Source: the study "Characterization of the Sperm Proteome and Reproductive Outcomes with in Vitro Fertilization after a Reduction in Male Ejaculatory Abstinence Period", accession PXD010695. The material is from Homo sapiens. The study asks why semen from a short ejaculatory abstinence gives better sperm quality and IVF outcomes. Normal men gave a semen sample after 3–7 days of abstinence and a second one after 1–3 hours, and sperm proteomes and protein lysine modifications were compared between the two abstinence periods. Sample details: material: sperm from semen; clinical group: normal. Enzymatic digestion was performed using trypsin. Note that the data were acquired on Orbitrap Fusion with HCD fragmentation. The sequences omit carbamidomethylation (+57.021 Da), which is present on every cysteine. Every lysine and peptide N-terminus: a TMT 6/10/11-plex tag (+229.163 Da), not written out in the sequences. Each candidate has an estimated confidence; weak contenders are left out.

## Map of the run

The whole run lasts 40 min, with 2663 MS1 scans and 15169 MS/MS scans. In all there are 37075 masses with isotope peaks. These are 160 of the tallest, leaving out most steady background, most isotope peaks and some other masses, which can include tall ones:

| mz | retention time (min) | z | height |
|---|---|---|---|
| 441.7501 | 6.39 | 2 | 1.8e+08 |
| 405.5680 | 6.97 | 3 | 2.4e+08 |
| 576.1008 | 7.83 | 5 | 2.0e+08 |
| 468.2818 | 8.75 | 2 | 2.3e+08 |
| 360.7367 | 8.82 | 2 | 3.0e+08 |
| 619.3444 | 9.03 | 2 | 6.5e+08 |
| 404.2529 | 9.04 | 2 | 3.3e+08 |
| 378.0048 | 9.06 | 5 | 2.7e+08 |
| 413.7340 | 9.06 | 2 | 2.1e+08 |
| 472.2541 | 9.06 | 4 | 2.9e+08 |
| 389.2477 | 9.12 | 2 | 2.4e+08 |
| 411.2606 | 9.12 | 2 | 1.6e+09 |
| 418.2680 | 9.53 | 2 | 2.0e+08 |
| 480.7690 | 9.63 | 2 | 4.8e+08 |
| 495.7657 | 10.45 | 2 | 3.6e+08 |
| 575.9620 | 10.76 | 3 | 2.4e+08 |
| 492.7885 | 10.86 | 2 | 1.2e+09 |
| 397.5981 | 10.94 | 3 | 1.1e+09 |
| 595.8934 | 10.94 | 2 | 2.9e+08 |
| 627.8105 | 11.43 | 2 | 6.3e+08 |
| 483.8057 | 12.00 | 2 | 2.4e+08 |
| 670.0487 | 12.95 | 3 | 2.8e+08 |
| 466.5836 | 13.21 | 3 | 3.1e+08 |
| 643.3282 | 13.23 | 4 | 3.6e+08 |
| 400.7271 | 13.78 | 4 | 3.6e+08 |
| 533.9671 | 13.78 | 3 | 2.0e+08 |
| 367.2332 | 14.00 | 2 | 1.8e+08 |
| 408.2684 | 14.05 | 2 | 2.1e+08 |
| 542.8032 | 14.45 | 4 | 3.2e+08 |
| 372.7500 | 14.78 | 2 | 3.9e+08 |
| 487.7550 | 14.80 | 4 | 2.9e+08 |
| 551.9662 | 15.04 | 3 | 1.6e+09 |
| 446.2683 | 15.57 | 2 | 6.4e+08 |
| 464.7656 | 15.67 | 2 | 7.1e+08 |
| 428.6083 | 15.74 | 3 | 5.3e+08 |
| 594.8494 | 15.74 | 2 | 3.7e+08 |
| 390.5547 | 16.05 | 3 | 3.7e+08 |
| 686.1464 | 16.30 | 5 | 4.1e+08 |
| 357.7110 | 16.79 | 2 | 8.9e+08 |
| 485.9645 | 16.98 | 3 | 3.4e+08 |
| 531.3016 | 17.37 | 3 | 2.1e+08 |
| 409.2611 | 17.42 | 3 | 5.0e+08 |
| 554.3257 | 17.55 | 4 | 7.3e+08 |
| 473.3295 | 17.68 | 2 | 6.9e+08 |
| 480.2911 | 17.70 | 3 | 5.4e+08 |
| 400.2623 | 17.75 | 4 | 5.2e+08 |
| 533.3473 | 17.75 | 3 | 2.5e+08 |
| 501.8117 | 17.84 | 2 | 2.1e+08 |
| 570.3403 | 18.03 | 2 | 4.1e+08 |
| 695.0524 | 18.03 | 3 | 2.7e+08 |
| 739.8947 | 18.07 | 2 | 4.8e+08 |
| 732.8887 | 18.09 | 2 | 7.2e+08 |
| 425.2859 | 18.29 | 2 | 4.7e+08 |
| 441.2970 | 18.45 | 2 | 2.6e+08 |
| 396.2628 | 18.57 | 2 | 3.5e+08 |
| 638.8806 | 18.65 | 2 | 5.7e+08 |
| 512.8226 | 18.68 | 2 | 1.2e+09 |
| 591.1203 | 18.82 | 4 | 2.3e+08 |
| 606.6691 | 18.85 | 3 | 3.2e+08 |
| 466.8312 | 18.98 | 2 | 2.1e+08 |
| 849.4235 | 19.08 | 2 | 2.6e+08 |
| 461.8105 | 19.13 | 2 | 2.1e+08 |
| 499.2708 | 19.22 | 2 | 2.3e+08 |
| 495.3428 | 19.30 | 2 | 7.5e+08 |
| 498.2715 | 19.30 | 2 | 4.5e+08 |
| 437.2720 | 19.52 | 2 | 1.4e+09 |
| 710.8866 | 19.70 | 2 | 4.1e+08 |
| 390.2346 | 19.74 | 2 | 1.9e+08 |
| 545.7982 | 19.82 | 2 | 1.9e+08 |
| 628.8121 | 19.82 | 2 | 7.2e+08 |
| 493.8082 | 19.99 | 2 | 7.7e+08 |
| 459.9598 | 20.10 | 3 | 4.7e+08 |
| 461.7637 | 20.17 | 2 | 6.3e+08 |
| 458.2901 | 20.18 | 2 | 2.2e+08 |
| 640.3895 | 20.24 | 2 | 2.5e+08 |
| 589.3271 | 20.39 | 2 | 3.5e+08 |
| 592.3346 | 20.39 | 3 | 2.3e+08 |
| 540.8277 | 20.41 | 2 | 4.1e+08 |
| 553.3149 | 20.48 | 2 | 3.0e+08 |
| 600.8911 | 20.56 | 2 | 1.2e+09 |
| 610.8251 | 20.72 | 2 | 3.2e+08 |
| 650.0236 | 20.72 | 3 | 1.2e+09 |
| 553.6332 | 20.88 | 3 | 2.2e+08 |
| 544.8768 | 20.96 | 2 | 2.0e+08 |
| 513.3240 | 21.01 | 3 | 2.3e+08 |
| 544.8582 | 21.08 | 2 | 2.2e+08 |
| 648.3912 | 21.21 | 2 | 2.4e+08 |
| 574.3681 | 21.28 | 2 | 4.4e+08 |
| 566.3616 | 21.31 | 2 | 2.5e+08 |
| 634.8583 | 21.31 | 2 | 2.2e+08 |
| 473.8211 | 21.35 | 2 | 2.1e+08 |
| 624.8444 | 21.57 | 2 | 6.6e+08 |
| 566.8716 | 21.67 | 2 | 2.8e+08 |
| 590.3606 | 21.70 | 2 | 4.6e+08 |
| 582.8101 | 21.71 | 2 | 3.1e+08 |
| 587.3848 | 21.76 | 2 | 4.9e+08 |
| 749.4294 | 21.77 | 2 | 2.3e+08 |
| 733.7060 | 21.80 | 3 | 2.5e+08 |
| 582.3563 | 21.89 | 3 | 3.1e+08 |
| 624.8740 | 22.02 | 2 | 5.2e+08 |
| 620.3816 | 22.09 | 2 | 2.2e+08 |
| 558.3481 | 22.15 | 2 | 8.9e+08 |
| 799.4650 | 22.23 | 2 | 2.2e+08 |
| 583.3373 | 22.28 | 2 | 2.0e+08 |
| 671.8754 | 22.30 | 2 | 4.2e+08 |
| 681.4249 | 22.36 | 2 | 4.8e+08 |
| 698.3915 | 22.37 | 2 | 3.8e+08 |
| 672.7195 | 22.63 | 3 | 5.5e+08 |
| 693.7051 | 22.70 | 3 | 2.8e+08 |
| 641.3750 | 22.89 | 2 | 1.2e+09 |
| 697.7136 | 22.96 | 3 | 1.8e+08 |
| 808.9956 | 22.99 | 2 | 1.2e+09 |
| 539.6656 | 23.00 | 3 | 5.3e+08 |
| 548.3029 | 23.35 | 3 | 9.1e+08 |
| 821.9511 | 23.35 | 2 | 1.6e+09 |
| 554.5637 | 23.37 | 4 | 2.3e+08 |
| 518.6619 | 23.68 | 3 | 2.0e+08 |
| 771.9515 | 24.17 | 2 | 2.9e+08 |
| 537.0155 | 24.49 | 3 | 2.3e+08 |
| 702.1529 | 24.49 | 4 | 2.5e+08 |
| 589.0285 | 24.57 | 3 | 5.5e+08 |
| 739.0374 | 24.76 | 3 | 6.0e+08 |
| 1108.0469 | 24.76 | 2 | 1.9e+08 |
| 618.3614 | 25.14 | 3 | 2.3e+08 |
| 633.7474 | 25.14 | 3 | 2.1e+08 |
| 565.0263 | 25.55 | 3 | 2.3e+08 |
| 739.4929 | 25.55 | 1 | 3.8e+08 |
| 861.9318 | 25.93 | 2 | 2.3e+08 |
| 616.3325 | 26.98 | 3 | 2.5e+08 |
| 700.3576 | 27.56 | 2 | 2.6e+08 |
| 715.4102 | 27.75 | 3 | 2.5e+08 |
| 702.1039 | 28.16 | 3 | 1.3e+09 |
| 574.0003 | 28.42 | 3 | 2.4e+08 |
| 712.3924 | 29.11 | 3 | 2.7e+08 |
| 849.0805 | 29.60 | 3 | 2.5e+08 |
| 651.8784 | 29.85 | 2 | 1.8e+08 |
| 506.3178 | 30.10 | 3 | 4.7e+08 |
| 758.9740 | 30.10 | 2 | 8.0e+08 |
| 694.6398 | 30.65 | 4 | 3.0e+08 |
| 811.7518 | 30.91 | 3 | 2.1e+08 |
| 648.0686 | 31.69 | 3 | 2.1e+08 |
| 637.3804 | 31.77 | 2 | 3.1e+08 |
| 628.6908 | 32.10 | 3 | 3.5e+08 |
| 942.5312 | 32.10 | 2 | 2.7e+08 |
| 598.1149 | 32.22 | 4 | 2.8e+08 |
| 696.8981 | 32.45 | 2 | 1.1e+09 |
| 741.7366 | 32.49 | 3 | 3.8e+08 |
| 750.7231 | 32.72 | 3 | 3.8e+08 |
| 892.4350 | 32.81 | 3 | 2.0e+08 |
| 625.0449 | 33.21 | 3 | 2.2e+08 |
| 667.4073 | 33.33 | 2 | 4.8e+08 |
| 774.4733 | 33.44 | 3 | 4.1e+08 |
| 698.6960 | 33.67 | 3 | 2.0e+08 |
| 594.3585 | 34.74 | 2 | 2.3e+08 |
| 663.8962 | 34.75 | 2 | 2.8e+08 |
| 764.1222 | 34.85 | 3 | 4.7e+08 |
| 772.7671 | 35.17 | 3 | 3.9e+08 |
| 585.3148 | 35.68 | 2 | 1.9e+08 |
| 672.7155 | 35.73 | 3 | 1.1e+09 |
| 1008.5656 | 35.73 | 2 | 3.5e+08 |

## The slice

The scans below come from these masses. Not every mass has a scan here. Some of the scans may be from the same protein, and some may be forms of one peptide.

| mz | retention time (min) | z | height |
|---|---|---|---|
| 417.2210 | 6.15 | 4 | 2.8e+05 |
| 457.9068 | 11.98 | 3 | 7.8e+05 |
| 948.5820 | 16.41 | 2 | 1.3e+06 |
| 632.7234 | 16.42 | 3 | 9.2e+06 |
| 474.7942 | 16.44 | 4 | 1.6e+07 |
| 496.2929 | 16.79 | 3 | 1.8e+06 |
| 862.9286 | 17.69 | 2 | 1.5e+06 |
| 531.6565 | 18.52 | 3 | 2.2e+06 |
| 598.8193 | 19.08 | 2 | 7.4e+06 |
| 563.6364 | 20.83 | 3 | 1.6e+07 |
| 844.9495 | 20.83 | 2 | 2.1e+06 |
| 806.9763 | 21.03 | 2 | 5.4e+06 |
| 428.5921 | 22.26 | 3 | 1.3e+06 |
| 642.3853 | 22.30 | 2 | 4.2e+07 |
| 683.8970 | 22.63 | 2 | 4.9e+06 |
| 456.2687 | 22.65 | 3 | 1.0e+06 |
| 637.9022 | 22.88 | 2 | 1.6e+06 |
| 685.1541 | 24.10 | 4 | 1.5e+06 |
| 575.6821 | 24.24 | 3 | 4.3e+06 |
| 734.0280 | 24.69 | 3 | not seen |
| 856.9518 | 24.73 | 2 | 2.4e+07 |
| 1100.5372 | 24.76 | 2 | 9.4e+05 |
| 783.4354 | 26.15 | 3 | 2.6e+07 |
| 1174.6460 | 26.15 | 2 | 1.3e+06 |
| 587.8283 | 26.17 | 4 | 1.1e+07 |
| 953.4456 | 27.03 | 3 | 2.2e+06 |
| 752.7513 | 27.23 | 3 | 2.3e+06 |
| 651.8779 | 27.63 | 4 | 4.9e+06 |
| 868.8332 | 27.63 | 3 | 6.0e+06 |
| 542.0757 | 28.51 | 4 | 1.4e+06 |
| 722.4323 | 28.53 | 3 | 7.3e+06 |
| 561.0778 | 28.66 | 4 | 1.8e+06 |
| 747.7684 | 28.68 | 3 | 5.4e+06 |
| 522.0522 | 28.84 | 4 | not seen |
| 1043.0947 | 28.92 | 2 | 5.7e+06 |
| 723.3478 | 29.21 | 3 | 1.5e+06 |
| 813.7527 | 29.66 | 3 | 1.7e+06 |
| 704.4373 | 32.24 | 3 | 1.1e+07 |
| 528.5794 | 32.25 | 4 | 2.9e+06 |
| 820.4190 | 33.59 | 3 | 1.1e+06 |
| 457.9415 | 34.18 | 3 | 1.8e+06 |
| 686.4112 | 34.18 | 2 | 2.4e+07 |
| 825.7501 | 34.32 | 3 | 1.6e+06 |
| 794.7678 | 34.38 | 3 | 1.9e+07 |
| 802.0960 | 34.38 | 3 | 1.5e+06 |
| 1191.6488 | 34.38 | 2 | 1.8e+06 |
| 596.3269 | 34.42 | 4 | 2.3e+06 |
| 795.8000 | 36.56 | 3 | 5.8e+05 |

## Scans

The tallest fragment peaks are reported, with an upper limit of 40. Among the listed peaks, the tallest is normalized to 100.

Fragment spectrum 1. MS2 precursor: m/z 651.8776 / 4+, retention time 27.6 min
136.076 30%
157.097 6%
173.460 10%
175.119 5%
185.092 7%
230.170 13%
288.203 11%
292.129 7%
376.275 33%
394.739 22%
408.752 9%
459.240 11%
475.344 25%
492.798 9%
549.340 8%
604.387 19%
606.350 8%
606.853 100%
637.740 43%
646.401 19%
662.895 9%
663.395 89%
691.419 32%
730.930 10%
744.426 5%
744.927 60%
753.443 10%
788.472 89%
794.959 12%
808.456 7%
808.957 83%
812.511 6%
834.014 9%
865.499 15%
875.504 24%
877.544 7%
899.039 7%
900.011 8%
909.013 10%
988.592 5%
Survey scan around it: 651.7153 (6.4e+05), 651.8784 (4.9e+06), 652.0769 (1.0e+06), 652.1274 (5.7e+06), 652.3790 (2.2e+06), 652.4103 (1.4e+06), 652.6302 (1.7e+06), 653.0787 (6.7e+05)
Putative peptide: GGDKPALDLYQLSPSEVK (0.99)
Annotated peaks: 376.275 y1, 475.344 y2, 604.387 y3, 691.419 y4, 788.472 y5, 394.739 y5^2, 875.504 y6, 988.592 y7, 459.240 b3, 408.752 b4^2, 492.798 b6^2, 549.340 b7^2, 606.853 b8^2, 663.395 b9^2, 744.927 b10^2, 808.957 b11^2, 865.499 b12^2, 909.013 b13^2, 900.011 b13-18^2, 157.097 internal-SP-28, 185.092 internal-SP, 292.129 internal-YQ, 136.076 imm(Y), 230.170 cleaved tag

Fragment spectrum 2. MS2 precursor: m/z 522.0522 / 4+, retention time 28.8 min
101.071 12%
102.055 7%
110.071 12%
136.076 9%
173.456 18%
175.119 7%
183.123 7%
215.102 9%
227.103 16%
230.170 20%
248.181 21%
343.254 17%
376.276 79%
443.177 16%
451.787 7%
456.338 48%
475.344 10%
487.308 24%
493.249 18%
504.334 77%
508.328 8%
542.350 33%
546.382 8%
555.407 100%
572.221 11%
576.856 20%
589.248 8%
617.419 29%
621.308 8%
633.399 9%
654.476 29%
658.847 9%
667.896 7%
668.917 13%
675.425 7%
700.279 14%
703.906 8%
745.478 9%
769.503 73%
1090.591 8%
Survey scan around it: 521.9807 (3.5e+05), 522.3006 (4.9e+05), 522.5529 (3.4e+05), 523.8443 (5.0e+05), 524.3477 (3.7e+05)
Putative peptide: LLVVDPETDEQLQK (0.99)
Annotated peaks: 376.276 y1, 504.334 y2, 617.419 y3, 745.478 y4, 1090.591 y7, 658.847 y9^2, 343.254 b1, 456.338 b2, 555.407 b3, 654.476 b4, 769.503 b5, 487.308 y2-17, 215.102 internal-VD, 227.103 internal-PE, 443.177 internal-DPET, 572.221 internal-PETDE, 700.279 internal-PETDEQ, 101.071 imm(Q), 102.055 imm(E), 230.170 cleaved tag

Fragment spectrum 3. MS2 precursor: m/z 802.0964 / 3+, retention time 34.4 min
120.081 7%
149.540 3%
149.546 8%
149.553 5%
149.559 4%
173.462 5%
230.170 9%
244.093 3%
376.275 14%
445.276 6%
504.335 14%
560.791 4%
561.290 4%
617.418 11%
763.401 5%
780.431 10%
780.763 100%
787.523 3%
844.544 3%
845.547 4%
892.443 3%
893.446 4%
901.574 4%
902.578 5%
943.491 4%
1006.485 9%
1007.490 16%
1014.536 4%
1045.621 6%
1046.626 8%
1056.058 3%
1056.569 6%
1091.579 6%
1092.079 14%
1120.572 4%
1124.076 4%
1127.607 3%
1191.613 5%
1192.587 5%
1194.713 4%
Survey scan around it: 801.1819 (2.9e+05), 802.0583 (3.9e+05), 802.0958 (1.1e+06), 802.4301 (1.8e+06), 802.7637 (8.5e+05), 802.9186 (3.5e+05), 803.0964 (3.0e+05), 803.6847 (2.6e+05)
Putative peptide: no confident match

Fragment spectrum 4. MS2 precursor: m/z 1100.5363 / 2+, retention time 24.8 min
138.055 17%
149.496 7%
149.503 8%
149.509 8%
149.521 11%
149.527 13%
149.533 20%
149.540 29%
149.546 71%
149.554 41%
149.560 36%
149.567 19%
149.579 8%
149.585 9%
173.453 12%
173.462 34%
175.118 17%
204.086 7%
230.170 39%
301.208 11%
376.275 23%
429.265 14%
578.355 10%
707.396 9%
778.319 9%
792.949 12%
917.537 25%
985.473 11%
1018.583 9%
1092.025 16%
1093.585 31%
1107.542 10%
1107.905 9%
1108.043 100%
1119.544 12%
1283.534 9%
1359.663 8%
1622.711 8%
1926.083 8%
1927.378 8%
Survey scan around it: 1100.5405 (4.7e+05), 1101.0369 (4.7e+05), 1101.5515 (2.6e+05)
Putative peptide: CGNCGPGYSTPLEAMK (0.90)
Annotated peaks: 376.275 y1, 578.355 y3, 707.396 y4, 917.537 y6, 1018.583 y7, 778.319 b5, 1283.534 b10, 1622.711 b13, 1092.025 p-17^2, 230.170 cleaved tag

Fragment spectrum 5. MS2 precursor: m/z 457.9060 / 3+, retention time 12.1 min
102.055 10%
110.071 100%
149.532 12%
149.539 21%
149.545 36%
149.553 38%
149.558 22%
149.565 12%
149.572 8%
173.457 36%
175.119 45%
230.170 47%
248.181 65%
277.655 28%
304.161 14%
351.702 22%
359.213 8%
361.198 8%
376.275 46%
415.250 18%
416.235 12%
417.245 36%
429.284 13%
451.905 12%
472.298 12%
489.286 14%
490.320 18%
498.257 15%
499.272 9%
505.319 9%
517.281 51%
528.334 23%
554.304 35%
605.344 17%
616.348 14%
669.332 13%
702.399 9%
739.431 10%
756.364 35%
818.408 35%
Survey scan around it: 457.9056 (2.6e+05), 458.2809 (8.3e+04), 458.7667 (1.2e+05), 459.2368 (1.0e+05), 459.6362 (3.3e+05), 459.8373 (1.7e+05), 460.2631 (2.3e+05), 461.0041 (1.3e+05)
Putative peptide: EGTVSDHIER (0.99)
Annotated peaks: 175.119 y1, 304.161 y2, 417.245 y3, 554.304 y4, 277.655 y4^2, 669.332 y5, 756.364 y6, 359.213 b1, 416.235 b2, 517.281 b3, 616.348 b4, 818.408 b6, 499.272 b3-18, 489.286 a3, 451.905 p-18^3, 102.055 imm(E), 110.071 imm(H), 230.170 cleaved tag

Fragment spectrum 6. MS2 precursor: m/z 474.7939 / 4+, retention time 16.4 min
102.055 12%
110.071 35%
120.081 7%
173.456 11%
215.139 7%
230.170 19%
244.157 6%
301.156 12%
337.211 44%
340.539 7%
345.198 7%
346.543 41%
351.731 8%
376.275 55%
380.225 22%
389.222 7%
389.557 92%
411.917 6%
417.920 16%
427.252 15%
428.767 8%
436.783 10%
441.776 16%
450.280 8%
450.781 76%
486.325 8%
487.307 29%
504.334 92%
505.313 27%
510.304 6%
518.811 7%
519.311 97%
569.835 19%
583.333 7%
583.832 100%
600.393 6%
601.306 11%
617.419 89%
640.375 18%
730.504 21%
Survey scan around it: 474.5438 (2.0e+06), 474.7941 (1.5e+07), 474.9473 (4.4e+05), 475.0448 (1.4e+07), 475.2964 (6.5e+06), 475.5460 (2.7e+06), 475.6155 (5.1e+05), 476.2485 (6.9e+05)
Putative peptide: DKPTHEILQK (0.99)
Annotated peaks: 376.275 y1, 504.334 y2, 617.419 y3, 730.504 y4, 345.198 b1, 351.731 b2^2, 450.781 b4^2, 519.311 b5^2, 346.543 b5^3, 583.832 b6^2, 389.557 b6^3, 640.375 b7^2, 427.252 b7^3, 486.325 y2-18, 487.307 y2-17, 244.157 y2-17^2, 600.393 y3-17, 441.776 b4-18^2, 510.304 b5-18^2, 102.055 imm(E), 110.071 imm(H), 230.170 cleaved tag

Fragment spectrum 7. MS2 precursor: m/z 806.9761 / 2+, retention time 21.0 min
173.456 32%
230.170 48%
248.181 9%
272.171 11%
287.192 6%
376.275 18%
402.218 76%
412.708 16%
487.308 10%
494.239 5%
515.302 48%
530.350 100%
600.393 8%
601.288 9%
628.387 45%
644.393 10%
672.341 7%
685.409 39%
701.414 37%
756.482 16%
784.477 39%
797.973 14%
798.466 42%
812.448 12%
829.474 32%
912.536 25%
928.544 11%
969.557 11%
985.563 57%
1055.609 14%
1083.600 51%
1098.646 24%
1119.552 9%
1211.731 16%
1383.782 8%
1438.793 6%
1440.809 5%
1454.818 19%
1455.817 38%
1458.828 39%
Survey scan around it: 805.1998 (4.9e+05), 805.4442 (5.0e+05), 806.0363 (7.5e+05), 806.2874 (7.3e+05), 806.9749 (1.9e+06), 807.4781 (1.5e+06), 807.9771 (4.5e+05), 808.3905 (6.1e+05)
Putative peptide: GDIIGVQGNPGK (0.99)
Annotated peaks: 376.275 y1, 530.350 y3, 644.393 y4, 701.414 y5, 829.474 y6, 928.544 y7, 985.563 y8, 1098.646 y9, 1211.731 y10, 287.192 b1, 402.218 b2, 515.302 b3, 628.387 b4, 685.409 b5, 784.477 b6, 912.536 b7, 969.557 b8, 1083.600 b9, 812.448 y6-17, 487.308 a3, 600.393 a4, 756.482 a6, 1055.609 a9, 797.973 p-18^2, 798.466 p-17^2, 230.170 cleaved tag

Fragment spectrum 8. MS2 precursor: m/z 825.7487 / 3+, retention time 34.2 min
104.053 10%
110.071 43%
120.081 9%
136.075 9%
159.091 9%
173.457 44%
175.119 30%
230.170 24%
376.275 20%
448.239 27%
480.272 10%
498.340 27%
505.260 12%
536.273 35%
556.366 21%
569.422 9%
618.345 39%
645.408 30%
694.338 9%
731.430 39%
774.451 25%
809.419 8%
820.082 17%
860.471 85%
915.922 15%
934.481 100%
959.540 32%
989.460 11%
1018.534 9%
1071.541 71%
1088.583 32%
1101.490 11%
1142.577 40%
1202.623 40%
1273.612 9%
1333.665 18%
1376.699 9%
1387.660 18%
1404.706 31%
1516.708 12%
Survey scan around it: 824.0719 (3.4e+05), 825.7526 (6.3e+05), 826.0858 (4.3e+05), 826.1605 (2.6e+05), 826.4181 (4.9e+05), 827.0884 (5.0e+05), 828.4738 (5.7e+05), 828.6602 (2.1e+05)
Putative peptide: W[+31.9898]GIIEVENMAHCEFPLLR (0.90)
Annotated peaks: 175.119 y1, 498.340 y4, 645.408 y5, 774.451 y6, 934.481 y7, 1071.541 y8, 536.273 y8^2, 1142.577 y9, 1273.612 y10, 1387.660 y11, 694.338 y11^2, 1516.708 y12, 448.239 b1, 505.260 b2, 618.345 b3, 731.430 b4, 860.471 b5, 959.540 b6, 1088.583 b7, 1202.623 b8, 1333.665 b9, 1404.706 b10, 915.922 b13^2, 989.460 b14^2, 1376.699 a10, 820.082 p-17^3, 104.053 imm(M), 110.071 imm(H), 120.081 imm(F), 159.091 imm(W), 230.170 cleaved tag

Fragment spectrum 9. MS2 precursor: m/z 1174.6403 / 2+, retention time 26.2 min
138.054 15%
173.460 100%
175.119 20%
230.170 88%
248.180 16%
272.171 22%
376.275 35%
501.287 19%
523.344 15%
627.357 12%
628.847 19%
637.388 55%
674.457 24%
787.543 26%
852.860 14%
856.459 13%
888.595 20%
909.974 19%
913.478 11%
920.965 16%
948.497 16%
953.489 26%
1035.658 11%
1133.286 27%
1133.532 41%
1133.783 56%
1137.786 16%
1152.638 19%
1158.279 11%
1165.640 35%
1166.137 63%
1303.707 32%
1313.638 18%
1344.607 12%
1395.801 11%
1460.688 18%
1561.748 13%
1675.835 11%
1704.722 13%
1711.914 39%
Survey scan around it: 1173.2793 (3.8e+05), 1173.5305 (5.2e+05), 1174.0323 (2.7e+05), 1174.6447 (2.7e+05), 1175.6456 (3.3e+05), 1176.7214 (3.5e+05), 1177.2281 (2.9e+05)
Putative peptide: SKLTFSCLGGSDNFK (0.90)
Annotated peaks: 376.275 y1, 523.344 y2, 637.388 y3, 953.489 y7, 1313.638 y10, 1561.748 y12, 674.457 b2, 787.543 b3, 888.595 b4, 1035.658 b5, 1395.801 b8, 1711.914 b12, 856.459 b12^2, 913.478 b13^2, 1165.640 p-18^2, 1166.137 p-17^2, 230.170 cleaved tag

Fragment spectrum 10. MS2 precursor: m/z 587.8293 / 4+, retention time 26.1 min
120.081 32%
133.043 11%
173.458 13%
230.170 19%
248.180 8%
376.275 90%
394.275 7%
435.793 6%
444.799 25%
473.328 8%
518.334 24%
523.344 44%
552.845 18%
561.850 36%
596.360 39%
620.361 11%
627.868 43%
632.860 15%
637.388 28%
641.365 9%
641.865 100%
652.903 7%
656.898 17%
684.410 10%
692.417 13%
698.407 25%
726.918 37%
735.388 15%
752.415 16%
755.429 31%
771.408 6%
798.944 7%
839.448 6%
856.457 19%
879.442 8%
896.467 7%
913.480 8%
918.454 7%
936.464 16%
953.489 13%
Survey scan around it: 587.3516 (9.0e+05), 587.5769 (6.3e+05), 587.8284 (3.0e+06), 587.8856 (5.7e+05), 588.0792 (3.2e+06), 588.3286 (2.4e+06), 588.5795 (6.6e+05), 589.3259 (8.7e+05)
The same neutral mass as scan 9, at another charge and at about the same time. Shared peaks include that scan's b12^2, b13^2, y1, y2, y3 and y7.
Putative peptide: SKLTFSCLGGSDNFK (0.98)
Annotated peaks: 376.275 y1, 523.344 y2, 637.388 y3, 752.415 y4, 839.448 y5, 896.467 y6, 953.489 y7, 394.275 b3^2, 444.799 b4^2, 518.334 b5^2, 561.850 b6^2, 641.865 b7^2, 698.407 b8^2, 726.918 b9^2, 755.429 b10^2, 798.944 b11^2, 856.457 b12^2, 913.480 b13^2, 620.361 y3-17, 735.388 y4-17, 879.442 y6-17, 936.464 y7-17, 435.793 b4-18^2, 552.845 b6-18^2, 632.860 b7-18^2, 120.081 imm(F), 133.043 imm(C(cam)), 230.170 cleaved tag

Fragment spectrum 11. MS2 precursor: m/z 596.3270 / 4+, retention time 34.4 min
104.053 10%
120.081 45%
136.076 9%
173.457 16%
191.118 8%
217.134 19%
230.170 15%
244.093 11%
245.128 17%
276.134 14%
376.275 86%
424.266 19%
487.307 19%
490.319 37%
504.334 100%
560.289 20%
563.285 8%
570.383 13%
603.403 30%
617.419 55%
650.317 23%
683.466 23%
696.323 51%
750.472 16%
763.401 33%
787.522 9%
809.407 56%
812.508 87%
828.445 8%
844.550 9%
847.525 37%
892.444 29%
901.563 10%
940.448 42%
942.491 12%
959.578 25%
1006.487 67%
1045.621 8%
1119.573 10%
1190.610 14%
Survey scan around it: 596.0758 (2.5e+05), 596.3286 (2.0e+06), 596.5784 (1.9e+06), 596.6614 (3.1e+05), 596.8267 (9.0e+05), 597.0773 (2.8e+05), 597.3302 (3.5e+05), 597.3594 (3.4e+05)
Putative peptide: M[+15.9949]WSIENIAFGSGGGLLQK (0.99)
Annotated peaks: 376.275 y1, 504.334 y2, 617.419 y3, 787.522 y5, 844.550 y6, 901.563 y7, 1045.621 y9, 563.285 b2, 650.317 b3, 763.401 b4, 892.444 b5, 1006.487 b6, 1119.573 b7, 1190.610 b8, 487.307 y2-17, 828.445 b5-64, 942.491 b6-64, 244.093 internal-EN, 276.134 internal-AFG, 104.053 imm(M), 120.081 imm(F), 230.170 cleaved tag

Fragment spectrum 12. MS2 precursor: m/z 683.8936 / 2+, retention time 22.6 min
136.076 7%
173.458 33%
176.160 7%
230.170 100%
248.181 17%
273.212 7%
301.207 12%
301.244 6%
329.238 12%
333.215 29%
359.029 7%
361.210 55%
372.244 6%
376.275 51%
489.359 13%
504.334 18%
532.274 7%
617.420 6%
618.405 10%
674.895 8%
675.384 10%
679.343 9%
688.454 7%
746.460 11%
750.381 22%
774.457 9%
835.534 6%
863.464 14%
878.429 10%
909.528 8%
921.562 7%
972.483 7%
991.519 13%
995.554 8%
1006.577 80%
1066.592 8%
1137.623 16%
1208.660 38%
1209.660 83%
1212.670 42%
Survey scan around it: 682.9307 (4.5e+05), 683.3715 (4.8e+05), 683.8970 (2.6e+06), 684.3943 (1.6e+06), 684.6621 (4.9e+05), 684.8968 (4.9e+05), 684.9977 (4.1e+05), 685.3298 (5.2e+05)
Putative peptide: MPYQEIK (0.99)
Annotated peaks: 376.275 y1, 489.359 y2, 618.405 y3, 746.460 y4, 909.528 y5, 1006.577 y6, 361.210 b1, 878.429 b5, 991.519 b6, 333.215 a1, 674.895 p-18^2, 675.384 p-17^2, 136.076 imm(Y), 230.170 cleaved tag

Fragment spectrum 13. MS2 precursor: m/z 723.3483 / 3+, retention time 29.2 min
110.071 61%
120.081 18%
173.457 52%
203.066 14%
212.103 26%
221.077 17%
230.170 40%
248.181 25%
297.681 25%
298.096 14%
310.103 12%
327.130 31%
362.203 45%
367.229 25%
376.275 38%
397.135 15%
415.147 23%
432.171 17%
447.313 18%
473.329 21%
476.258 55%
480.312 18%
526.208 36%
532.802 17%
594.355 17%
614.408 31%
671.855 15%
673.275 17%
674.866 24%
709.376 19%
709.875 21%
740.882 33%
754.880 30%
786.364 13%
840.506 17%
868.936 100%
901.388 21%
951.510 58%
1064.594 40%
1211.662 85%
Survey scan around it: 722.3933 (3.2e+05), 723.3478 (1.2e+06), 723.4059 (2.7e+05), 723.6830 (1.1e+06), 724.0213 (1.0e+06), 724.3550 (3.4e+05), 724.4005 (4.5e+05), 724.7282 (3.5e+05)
Putative peptide: HLNEIDLFHCIDPNDS (0.99)
Annotated peaks: 221.077 y2, 432.171 y4, 367.229 b1, 480.312 b2, 594.355 b3, 297.681 b3^2, 362.203 b4^2, 951.510 b6, 476.258 b6^2, 1064.594 b7, 532.802 b7^2, 1211.662 b8, 674.866 b9^2, 754.880 b10^2, 868.936 b12^2, 203.066 y2-18, 415.147 y4-17, 212.103 internal-PN, 298.096 internal-HC, 327.130 internal-DPN, 526.208 internal-HCID, 110.071 imm(H), 120.081 imm(F), 230.170 cleaved tag

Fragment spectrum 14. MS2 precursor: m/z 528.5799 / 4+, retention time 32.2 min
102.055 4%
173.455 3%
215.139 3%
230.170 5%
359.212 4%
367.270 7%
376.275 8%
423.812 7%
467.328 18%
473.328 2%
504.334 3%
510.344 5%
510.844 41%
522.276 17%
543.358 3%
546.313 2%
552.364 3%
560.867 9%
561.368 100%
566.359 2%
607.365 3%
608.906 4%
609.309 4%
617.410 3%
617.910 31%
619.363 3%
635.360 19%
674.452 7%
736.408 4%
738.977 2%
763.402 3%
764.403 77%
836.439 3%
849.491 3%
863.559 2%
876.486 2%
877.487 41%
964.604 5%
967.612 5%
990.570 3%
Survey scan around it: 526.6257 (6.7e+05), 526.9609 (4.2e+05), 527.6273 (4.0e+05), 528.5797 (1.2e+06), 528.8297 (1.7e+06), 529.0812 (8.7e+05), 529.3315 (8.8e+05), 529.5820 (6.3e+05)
Putative peptide: EYIEIITSSIKK (0.99)
Annotated peaks: 376.275 y1, 367.270 y2^2, 423.812 y3^2, 467.328 y4^2, 510.844 y5^2, 561.368 y6^2, 617.910 y7^2, 674.452 y8^2, 738.977 y9^2, 359.212 b1, 522.276 b2, 635.360 b3, 764.403 b4, 877.487 b5, 990.570 b6, 552.364 y6-18^2, 608.906 y7-18^2, 607.365 a3, 736.408 a4, 849.491 a5, 215.139 internal-IT, 102.055 imm(E), 230.170 cleaved tag

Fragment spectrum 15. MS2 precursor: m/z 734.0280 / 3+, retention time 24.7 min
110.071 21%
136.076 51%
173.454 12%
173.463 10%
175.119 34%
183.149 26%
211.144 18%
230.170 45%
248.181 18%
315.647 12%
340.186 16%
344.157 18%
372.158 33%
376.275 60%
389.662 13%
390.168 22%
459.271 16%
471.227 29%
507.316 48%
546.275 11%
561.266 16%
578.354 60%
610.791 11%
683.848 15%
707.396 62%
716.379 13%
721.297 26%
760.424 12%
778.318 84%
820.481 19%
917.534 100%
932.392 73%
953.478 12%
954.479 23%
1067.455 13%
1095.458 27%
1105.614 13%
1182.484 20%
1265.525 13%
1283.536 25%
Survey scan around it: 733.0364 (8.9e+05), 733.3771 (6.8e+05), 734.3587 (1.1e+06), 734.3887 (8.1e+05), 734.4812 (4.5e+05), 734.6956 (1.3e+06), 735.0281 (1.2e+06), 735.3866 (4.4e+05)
Same neutral mass as scan 4, at another charge and at about the same time. The peaks in common include scan 4's b5, b10, y1, y3, y4 and y6.
Putative peptide: CGNCGPGYSTPLEAMK (0.99)
Annotated peaks: 376.275 y1, 507.316 y2, 578.354 y3, 707.396 y4, 820.481 y5, 917.534 y6, 459.271 y6^2, 1105.614 y8, 561.266 b3, 721.297 b4, 778.318 b5, 932.392 b7, 1095.458 b8, 1182.484 b9, 1283.536 b10, 1265.525 b10-18, 1067.455 a8, 183.149 internal-PL-28, 211.144 internal-PL, 340.186 internal-PLE, 136.076 imm(Y), 230.170 cleaved tag

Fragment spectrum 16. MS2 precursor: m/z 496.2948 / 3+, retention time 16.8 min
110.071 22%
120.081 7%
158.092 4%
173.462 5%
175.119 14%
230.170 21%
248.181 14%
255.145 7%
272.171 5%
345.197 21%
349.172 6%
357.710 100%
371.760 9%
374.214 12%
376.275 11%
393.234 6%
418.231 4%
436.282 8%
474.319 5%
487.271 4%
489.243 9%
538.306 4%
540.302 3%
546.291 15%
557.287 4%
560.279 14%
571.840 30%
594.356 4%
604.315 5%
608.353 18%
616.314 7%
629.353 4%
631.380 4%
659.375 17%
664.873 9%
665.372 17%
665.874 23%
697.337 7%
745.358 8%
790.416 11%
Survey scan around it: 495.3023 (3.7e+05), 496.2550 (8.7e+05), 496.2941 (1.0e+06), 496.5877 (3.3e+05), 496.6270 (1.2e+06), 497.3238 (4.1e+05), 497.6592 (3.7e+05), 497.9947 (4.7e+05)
Putative peptide: N[+0.9840]AAEELKPR (0.99)
Annotated peaks: 175.119 y1, 272.171 y2, 371.760 y4^2, 436.282 y5^2, 571.840 y8^2, 345.197 b1, 487.271 b3, 616.314 b4, 745.358 b5, 608.353 b7^2, 158.092 y1-17, 255.145 y2-17, 230.170 cleaved tag

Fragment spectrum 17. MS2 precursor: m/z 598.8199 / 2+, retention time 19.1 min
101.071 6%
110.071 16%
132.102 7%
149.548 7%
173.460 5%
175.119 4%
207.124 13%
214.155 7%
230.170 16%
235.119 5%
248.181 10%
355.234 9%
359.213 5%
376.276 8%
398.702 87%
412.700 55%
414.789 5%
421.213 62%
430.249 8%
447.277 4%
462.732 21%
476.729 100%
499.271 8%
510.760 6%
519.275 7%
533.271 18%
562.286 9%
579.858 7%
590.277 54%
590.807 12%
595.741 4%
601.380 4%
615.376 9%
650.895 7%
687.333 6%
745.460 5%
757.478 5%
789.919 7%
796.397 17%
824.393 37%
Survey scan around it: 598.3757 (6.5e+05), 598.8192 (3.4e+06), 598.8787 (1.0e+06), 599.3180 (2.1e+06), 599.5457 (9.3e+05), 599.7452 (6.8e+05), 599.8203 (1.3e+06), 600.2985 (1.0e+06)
Putative peptide: EACPHQLL (0.99)
Annotated peaks: 132.102 y1, 359.213 b1, 430.249 b2, 590.277 b3, 687.333 b4, 824.393 b5, 412.700 b5^2, 476.729 b6^2, 533.271 b7^2, 355.234 y3-18, 562.286 a3, 796.397 a5, 207.124 internal-PH-28, 235.119 internal-PH, 101.071 imm(Q), 110.071 imm(H), 230.170 cleaved tag

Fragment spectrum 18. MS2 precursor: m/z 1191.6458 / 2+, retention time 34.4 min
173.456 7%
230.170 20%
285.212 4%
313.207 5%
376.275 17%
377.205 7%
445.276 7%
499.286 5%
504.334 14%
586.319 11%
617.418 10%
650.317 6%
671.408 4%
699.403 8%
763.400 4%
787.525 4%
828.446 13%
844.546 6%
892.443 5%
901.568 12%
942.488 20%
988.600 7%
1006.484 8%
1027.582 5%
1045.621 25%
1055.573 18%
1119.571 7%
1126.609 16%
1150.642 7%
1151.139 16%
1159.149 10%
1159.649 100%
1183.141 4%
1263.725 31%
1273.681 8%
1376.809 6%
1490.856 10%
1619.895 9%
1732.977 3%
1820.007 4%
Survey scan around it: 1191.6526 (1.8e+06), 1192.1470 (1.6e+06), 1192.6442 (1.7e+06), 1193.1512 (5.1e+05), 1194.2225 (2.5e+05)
The same neutral mass as scan 11, in a different charge state and at about the same time. Shared peaks include that scan's b7, y1, y2, y3, y5, y6, y7 and y9.
Putative peptide: M[+15.9949]WSIENIAFGSGGGLLQK (0.99)
Annotated peaks: 376.275 y1, 504.334 y2, 617.418 y3, 787.525 y5, 844.546 y6, 901.568 y7, 988.600 y8, 1045.621 y9, 1263.725 y11, 1376.809 y12, 1490.856 y13, 1619.895 y14, 1732.977 y15, 1820.007 y16, 377.205 b1, 650.317 b3, 763.400 b4, 892.443 b5, 1006.484 b6, 1119.571 b7, 499.286 b2-64, 586.319 b3-64, 699.403 b4-64, 828.446 b5-64, 942.488 b6-64, 1055.573 b7-64, 1126.609 b8-64, 1273.681 b9-64, 1159.649 p-64^2, 1183.141 p-17^2, 230.170 cleaved tag

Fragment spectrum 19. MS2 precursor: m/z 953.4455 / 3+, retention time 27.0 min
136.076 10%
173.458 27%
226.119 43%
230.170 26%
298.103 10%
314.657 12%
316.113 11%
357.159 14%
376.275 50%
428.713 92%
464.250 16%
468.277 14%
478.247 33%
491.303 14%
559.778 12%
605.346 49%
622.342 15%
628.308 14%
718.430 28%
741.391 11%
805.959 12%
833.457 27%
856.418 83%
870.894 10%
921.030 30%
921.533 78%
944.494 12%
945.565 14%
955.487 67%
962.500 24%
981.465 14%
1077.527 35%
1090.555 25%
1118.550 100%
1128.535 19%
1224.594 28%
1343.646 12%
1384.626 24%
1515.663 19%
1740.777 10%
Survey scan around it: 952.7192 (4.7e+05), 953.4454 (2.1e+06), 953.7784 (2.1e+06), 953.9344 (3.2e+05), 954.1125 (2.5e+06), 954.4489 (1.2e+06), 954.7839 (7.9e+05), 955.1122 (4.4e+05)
Putative peptide: THCIDVYPQMCFDEDINDK (0.99)
Annotated peaks: 376.275 y1, 491.303 y2, 605.346 y3, 718.430 y4, 833.457 y5, 962.500 y6, 1077.527 y7, 1224.594 y8, 1384.626 y9, 1515.663 y10, 1740.777 y12, 870.894 y12^2, 468.277 b2, 628.308 b3, 314.657 b3^2, 741.391 b4, 856.418 b5, 428.713 b5^2, 955.487 b6, 478.247 b6^2, 1118.550 b7, 559.778 b7^2, 944.494 y6-18, 1090.555 a7, 226.119 internal-PQ, 357.159 internal-PQM, 136.076 imm(Y), 230.170 cleaved tag

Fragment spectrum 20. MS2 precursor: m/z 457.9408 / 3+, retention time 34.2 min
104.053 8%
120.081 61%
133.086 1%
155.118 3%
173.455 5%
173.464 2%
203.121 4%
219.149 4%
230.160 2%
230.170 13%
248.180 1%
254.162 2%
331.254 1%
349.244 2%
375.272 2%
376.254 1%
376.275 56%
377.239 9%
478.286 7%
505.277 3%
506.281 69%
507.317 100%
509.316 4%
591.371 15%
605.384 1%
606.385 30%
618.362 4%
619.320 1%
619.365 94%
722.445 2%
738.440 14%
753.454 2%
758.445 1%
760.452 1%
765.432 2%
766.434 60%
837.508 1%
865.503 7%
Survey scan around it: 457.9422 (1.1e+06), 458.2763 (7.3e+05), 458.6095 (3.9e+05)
Putative peptide: FELFVMK (0.99)
Annotated peaks: 376.275 y1, 507.317 y2, 254.162 y2^2, 606.385 y3, 753.454 y4, 377.239 b1, 506.281 b2, 619.365 b3, 766.434 b4, 865.503 b5, 349.244 a1, 478.286 a2, 591.371 a3, 738.440 a4, 837.508 a5, 104.053 imm(M), 120.081 imm(F), 230.170 cleaved tag

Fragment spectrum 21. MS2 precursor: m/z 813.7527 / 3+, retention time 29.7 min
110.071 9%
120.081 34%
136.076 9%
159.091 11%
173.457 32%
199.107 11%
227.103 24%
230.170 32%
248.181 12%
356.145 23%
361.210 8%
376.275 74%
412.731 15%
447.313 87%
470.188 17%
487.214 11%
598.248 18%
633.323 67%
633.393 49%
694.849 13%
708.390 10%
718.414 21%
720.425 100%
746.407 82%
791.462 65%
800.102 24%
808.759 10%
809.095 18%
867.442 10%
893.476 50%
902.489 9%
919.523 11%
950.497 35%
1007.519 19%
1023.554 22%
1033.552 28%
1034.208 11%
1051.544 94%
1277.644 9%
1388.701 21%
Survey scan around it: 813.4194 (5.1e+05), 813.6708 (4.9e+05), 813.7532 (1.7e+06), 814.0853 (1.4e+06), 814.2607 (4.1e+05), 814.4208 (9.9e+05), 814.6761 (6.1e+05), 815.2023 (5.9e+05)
Putative peptide: MASNIFGTPEENQASWAK (0.99)
Annotated peaks: 376.275 y1, 447.313 y2, 633.393 y3, 720.425 y4, 791.462 y5, 919.523 y6, 1388.701 y10, 694.849 y10^2, 361.210 b1, 633.323 b4, 746.407 b5, 893.476 b6, 950.497 b7, 1051.544 b8, 1277.644 b10, 902.489 y6-17, 718.414 a5, 1023.554 a8, 199.107 internal-TP, 227.103 internal-PE, 356.145 internal-PEE, 470.188 internal-PEEN, 598.248 internal-PEENQ, 120.081 imm(F), 159.091 imm(W), 230.170 cleaved tag

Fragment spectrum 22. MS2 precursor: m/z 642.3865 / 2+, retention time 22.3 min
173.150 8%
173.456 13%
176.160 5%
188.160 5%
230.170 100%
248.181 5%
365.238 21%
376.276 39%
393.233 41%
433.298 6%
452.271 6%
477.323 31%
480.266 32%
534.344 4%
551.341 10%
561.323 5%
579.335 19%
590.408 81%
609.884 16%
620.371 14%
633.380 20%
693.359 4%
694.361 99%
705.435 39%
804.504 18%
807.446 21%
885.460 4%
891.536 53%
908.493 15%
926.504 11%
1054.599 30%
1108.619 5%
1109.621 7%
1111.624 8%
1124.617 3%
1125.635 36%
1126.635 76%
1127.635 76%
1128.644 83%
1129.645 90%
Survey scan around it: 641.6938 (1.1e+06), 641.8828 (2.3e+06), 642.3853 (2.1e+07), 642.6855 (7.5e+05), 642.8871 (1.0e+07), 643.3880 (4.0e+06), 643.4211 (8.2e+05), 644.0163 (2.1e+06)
Putative peptide: YSVDLTK (0.99)
Annotated peaks: 376.276 y1, 477.323 y2, 590.408 y3, 705.435 y4, 804.504 y5, 891.536 y6, 393.233 b1, 480.266 b2, 579.335 b3, 694.361 b4, 807.446 b5, 908.493 b6, 561.323 b3-18, 365.238 a1, 452.271 a2, 551.341 a3, 633.380 p-18^2, 230.170 cleaved tag

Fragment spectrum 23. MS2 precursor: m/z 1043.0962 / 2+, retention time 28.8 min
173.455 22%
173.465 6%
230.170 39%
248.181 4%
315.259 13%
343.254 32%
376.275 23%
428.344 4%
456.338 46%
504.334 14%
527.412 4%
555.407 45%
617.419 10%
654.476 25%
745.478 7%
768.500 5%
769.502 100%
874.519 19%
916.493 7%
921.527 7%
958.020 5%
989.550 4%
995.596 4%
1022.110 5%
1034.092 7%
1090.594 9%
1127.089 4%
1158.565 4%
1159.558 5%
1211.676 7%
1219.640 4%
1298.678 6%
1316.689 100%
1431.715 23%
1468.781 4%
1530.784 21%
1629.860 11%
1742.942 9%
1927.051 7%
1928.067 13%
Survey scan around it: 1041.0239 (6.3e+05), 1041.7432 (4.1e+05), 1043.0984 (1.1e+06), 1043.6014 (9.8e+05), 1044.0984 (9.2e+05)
Same neutral mass as scan 2, at another charge and at about the same time. Shared peaks include that scan's b3, b4, b5, y1, y2, y3, y4 and y7.
Putative peptide: LLVVDPETDEQLQK (0.99)
Annotated peaks: 376.275 y1, 504.334 y2, 617.419 y3, 745.478 y4, 874.519 y5, 989.550 y6, 1090.594 y7, 1219.640 y8, 1316.689 y9, 1431.715 y10, 1530.784 y11, 1629.860 y12, 1742.942 y13, 343.254 b1, 456.338 b2, 555.407 b3, 654.476 b4, 769.502 b5, 995.596 b7, 1211.676 b9, 1468.781 b11, 1298.678 y9-18, 315.259 a1, 428.344 a2, 527.412 a3, 1034.092 p-18^2, 230.170 cleaved tag

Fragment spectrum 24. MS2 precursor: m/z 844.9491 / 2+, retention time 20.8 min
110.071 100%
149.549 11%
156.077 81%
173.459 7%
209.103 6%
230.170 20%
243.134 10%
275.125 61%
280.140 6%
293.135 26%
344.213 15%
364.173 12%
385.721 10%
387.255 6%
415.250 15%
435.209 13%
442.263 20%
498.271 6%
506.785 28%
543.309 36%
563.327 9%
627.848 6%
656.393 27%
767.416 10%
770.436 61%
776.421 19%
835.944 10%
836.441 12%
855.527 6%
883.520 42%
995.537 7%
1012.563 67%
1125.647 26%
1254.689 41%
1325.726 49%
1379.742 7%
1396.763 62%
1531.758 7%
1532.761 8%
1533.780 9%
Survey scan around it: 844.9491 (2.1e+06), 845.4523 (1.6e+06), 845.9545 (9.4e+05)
Putative peptide: NAQLNIELEAAHH (0.99)
Annotated peaks: 156.077 y1, 293.135 y2, 364.173 y3, 435.209 y4, 344.213 b1, 415.250 b2, 543.309 b3, 656.393 b4, 770.436 b5, 883.520 b6, 1012.563 b7, 1125.647 b8, 1254.689 b9, 1325.726 b10, 1396.763 b11, 767.416 b12^2, 275.125 y2-18, 995.537 b7-17, 1379.742 b11-17, 387.255 a2, 855.527 a6, 835.944 p-18^2, 836.441 p-17^2, 209.103 internal-AH, 243.134 internal-IE, 280.140 internal-AAH, 110.071 imm(H), 230.170 cleaved tag

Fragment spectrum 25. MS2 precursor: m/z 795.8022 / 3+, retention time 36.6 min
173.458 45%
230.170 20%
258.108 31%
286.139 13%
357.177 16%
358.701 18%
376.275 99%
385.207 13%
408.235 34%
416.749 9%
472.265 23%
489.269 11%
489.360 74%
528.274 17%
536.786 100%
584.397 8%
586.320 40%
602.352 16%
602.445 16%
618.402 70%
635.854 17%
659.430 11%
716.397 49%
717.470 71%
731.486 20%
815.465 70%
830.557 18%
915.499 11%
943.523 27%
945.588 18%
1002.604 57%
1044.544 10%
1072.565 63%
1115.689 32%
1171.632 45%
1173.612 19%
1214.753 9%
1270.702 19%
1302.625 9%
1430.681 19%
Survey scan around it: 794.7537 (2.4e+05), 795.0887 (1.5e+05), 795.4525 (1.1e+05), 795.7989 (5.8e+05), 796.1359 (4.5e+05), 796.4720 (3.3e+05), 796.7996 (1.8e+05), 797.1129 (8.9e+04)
Putative peptide: MQINVQEVVLGDLVEIK (0.99)
Annotated peaks: 376.275 y1, 489.360 y2, 618.402 y3, 717.470 y4, 830.557 y5, 945.588 y6, 1002.604 y7, 1115.689 y8, 1214.753 y9, 489.269 b2, 602.352 b3, 716.397 b4, 815.465 b5, 943.523 b6, 1072.565 b7, 1171.632 b8, 1270.702 b9, 258.108 internal-QE, 286.139 internal-LGD, 357.177 internal-VQE, 385.207 internal-VLGD, 230.170 cleaved tag
Another precursor seems to contribute: LLQTDDEEEAGLLELLK [z=3] - 584.397 b3, 602.445 y3, 731.486 y4, 915.499 b6, 1044.544 b7, 1302.625 b9, 1430.681 b11

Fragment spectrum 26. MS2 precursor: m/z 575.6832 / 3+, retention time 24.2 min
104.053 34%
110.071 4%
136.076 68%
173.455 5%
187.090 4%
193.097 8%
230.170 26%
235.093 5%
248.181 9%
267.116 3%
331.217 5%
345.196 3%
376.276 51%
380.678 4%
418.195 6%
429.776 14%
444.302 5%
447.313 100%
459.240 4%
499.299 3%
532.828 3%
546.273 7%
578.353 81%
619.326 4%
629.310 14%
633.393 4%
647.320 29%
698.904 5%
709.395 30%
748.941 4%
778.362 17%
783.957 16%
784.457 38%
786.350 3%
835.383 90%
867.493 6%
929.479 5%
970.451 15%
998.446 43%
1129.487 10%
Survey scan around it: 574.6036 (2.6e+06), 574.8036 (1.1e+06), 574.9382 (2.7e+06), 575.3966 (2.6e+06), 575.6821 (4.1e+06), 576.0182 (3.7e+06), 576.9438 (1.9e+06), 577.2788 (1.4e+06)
Putative peptide: VGKDSFWAK (0.99)
Annotated peaks: 376.276 y1, 447.313 y2, 633.393 y3, 867.493 y5, 698.904 y8^2, 429.776 b4^2, 230.170 cleaved tag

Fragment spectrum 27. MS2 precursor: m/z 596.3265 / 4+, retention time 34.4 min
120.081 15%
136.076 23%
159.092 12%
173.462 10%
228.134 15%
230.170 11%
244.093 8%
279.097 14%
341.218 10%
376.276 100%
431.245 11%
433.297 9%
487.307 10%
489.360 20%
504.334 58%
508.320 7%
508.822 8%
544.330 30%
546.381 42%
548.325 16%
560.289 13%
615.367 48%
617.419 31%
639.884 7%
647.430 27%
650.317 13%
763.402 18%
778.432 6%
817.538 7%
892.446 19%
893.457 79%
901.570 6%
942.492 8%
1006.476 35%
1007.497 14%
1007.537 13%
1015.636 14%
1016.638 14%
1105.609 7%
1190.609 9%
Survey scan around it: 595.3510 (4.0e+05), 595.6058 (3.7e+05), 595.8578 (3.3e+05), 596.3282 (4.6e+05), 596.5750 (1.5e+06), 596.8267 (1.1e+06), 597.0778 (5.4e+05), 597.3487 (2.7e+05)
The same neutral mass as scan 18, in a different charge state and at about the same time. The peaks in common include scan 18's b3, b4, b5, y1, y2, y3 and y7.
Putative peptide: M[+15.9949]WSIENIAFGSGGGLLQK (0.99)
Annotated peaks: 376.276 y1, 504.334 y2, 617.419 y3, 901.570 y7, 650.317 b3, 763.402 b4, 892.446 b5, 1190.609 b8, 487.307 y2-17, 942.492 b6-64, 228.134 internal-GGL, 341.218 internal-GGLL, 120.081 imm(F), 159.092 imm(W), 230.170 cleaved tag

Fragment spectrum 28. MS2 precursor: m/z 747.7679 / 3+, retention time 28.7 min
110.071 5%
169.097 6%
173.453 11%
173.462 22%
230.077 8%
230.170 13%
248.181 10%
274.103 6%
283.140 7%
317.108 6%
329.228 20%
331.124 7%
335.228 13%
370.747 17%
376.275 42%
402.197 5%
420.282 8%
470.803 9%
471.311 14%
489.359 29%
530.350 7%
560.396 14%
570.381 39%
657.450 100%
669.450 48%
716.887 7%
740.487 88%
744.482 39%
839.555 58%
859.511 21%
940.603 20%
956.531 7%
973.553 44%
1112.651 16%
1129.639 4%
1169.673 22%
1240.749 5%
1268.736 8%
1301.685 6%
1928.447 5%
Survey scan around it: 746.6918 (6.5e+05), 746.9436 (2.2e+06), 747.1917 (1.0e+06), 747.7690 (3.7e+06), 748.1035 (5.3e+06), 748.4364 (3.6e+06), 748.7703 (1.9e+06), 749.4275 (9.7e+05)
Putative peptide: LGAVVAVTGDGVNDSPALK (0.99)
Annotated peaks: 376.275 y1, 489.359 y2, 560.396 y3, 657.450 y4, 329.228 y4^2, 744.482 y5, 859.511 y6, 973.553 y7, 1129.639 y9, 1301.685 y11, 471.311 b3, 570.381 b4, 669.450 b5, 740.487 b6, 839.555 b7, 940.603 b8, 1112.651 b10, 1169.673 b11, 1268.736 b12, 956.531 y7-17, 1240.749 a12, 169.097 internal-PA, 230.077 internal-ND, 274.103 internal-TGD, 317.108 internal-NDS, 331.124 internal-TGDG, 230.170 cleaved tag

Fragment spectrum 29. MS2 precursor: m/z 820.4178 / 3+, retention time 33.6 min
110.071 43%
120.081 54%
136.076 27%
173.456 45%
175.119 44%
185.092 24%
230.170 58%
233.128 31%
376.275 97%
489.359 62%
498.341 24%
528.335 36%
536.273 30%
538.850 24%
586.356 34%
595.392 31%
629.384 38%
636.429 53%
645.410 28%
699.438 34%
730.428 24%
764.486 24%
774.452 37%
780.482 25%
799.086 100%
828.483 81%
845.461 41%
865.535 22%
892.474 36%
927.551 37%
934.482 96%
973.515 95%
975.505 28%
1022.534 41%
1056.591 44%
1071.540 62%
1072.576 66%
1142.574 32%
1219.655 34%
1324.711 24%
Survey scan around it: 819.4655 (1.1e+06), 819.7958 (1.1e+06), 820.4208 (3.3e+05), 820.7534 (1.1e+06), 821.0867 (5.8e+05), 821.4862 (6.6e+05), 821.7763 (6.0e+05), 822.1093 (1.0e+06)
Compared with scan 8, this peptide measures about 15.99 Da lighter. Recurring here: that scan's y1, y4, y5, y6, y7, y8, y8^2 and y9.
Putative peptide: WGIIEVENM[+15.9949]AHCEFPLLR (0.99)
Annotated peaks: 175.119 y1, 498.341 y4, 645.410 y5, 774.452 y6, 934.482 y7, 1071.540 y8, 536.273 y8^2, 1142.574 y9, 586.356 b3, 699.438 b4, 828.483 b5, 927.551 b6, 1056.591 b7, 1324.711 b10-64, 799.086 p-64^3, 110.071 imm(H), 120.081 imm(F), 230.170 cleaved tag

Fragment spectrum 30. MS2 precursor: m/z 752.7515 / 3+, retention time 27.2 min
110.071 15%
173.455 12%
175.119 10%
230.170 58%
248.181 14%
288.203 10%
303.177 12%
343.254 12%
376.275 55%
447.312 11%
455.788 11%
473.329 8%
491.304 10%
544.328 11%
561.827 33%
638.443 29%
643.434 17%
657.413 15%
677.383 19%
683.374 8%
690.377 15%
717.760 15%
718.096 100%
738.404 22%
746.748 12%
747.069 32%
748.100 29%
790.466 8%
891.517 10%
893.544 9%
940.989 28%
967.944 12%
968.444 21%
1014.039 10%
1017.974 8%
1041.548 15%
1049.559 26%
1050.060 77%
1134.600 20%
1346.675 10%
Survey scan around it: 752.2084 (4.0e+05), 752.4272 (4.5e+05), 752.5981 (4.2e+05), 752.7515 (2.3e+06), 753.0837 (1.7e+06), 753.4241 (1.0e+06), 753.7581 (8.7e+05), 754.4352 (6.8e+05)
Putative peptide: SINLPRPDNETLWDK (0.98)
Annotated peaks: 376.275 y1, 491.304 y2, 677.383 y3, 790.466 y4, 891.517 y5, 1134.600 y7, 1346.675 y9, 544.328 b3, 657.413 b4, 455.788 b6^2, 561.827 b8^2, 683.374 b10^2, 940.989 b14^2, 893.544 b6-17, 746.748 p-18^3, 747.069 p-17^3, 230.170 cleaved tag

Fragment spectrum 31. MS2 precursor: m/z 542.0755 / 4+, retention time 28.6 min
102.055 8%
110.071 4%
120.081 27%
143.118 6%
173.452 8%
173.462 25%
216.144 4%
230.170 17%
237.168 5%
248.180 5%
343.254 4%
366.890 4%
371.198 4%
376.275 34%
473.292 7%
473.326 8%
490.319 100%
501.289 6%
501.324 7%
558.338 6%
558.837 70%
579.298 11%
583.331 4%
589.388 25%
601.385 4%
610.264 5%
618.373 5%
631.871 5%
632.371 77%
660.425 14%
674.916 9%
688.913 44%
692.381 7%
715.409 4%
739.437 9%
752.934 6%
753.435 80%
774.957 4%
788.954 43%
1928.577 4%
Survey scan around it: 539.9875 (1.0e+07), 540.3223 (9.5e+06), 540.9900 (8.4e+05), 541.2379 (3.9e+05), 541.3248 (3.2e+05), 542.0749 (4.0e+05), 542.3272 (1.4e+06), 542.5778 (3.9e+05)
Putative peptide: IATEKDFLEAVNK (0.99)
Annotated peaks: 376.275 y1, 490.319 y2, 589.388 y3, 660.425 y4, 343.254 b1, 501.324 b5^2, 558.837 b6^2, 632.371 b7^2, 688.913 b8^2, 753.435 b9^2, 788.954 b10^2, 473.292 y2-17, 102.055 imm(E), 120.081 imm(F), 230.170 cleaved tag

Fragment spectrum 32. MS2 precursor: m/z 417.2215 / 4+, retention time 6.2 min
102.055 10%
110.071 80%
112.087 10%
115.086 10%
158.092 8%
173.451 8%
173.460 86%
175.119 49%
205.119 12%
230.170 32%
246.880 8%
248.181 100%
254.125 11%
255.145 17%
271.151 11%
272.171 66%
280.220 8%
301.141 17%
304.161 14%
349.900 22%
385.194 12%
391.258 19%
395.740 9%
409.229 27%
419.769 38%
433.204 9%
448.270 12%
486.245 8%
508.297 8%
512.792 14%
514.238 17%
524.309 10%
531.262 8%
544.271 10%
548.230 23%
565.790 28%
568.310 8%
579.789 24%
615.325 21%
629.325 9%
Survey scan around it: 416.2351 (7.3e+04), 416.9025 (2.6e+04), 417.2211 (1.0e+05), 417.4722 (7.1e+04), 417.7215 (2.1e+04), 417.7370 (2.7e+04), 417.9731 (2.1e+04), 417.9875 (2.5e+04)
Putative peptide: NRNEQESAVHPR (0.75)
Annotated peaks: 175.119 y1, 272.171 y2, 409.229 y3, 205.119 y3^2, 508.297 y4, 544.271 b7^2, 579.789 b8^2, 629.325 b9^2, 158.092 y1-17, 255.145 y2-17, 102.055 imm(E), 110.071 imm(H), 112.087 imm(R-17), 230.170 cleaved tag

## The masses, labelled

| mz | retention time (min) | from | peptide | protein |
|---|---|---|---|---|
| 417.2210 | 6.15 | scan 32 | NRNEQESAVHPR (uncertain) | DBNL, if the peptide is right |
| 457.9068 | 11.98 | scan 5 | EGTVSDHIER | PHKB |
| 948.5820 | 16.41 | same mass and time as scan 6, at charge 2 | DKPTHEILQK | PHKB |
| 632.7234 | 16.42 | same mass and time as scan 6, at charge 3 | DKPTHEILQK | PHKB |
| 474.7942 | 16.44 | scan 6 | DKPTHEILQK | PHKB |
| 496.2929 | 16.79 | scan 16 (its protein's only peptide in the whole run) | N[+0.9840]AAEELKPR | RAE1 (rests on one peptide) |
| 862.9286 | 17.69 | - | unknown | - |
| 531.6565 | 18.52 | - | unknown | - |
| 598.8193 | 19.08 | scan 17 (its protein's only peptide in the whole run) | EACPHQLL | TEX101 (rests on one peptide) |
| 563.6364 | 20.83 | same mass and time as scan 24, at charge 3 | NAQLNIELEAAHH | NAMPT |
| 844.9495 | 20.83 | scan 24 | NAQLNIELEAAHH | NAMPT |
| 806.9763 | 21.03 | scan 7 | GDIIGVQGNPGK | KARS1 |
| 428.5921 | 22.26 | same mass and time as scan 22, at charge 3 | YSVDLTK | ATP1A4 |
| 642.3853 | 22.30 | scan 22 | YSVDLTK | ATP1A4 |
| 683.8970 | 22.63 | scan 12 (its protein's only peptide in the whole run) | MPYQEIK | DIAPH1 (rests on one peptide) |
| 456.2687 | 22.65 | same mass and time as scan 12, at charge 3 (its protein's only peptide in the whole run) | MPYQEIK | DIAPH1 (rests on one peptide) |
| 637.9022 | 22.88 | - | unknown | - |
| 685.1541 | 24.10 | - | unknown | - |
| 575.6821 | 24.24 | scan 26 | VGKDSFWAK | DBNL |
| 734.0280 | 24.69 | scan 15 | CGNCGPGYSTPLEAMK | SELENBP1 |
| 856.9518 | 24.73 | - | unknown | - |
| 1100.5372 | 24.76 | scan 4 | CGNCGPGYSTPLEAMK | SELENBP1 |
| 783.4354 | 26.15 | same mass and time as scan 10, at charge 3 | SKLTFSCLGGSDNFK | PTGES3 |
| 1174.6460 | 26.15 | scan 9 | SKLTFSCLGGSDNFK | PTGES3 |
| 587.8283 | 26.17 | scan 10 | SKLTFSCLGGSDNFK | PTGES3 |
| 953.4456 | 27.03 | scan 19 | THCIDVYPQMCFDEDINDK | SEPTIN12 |
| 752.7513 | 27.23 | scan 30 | SINLPRPDNETLWDK | PHKB |
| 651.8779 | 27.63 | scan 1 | GGDKPALDLYQLSPSEVK | PHKB |
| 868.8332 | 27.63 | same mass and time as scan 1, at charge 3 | GGDKPALDLYQLSPSEVK | PHKB |
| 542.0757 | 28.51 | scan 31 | IATEKDFLEAVNK | PSMC2 |
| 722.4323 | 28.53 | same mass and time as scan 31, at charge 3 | IATEKDFLEAVNK | PSMC2 |
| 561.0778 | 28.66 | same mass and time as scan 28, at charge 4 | LGAVVAVTGDGVNDSPALK | ATP1A4 |
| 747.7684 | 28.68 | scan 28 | LGAVVAVTGDGVNDSPALK | ATP1A4 |
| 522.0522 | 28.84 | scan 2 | LLVVDPETDEQLQK | NHERF1 |
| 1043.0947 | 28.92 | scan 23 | LLVVDPETDEQLQK | NHERF1 |
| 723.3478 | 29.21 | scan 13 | HLNEIDLFHCIDPNDS | PTGES3 |
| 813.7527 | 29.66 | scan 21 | MASNIFGTPEENQASWAK | JPT1 |
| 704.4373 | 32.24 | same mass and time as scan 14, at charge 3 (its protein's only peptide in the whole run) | EYIEIITSSIKK | BRK1 (rests on one peptide) |
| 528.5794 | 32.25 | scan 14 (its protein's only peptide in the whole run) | EYIEIITSSIKK | BRK1 (rests on one peptide) |
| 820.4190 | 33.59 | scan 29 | WGIIEVENM[+15.9949]AHCEFPLLR | SEPTIN12 |
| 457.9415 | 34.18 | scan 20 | FELFVMK | KARS1 |
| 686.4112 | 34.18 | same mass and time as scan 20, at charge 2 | FELFVMK | KARS1 |
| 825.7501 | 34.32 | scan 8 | W[+31.9898]GIIEVENMAHCEFPLLR | SEPTIN12 |
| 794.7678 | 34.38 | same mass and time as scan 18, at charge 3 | M[+15.9949]WSIENIAFGSGGGLLQK | NAMPT |
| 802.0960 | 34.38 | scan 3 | unknown | - |
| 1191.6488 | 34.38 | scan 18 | M[+15.9949]WSIENIAFGSGGGLLQK | NAMPT |
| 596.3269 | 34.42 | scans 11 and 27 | M[+15.9949]WSIENIAFGSGGGLLQK | NAMPT |
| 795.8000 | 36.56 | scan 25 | MQINVQEVVLGDLVEIK | ATP1A4 |

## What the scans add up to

- Scans 1, 5, 6 and 30: 4 peptides of Phosphorylase b kinase regulatory subunit beta (PHKB, Q93100). These scans cover residues 34-48, 721-730, 759-768 and 891-908 of its 1093 residues.
- Scans 7 and 20: 2 peptides of Lysine--tRNA ligase (KARS1, Q15046). These scans cover residues 179-190 and 486-492 of its 597 residues.
- Scans 8, 19 and 29: 2 peptides of Septin-12 (SEPTIN12, Q8IYM1). These scans cover residues 217-235 and 270-287 of its 358 residues.
- Scans 9, 10 and 13: 2 peptides of Prostaglandin E synthase 3 (PTGES3, Q15185). These scans cover residues 34-64 of its 160 residues.
- Scans 11, 18, 24 and 27: 2 peptides of Nicotinamide phosphoribosyltransferase (NAMPT, P43490). These scans cover residues 372-389 and 479-491 of its 491 residues.
- Scans 22, 25 and 28: 3 peptides of Sodium/potassium-transporting ATPase subunit alpha-4 (ATP1A4, Q13733). These scans cover residues 63-69, 186-202 and 714-732 of its 1029 residues.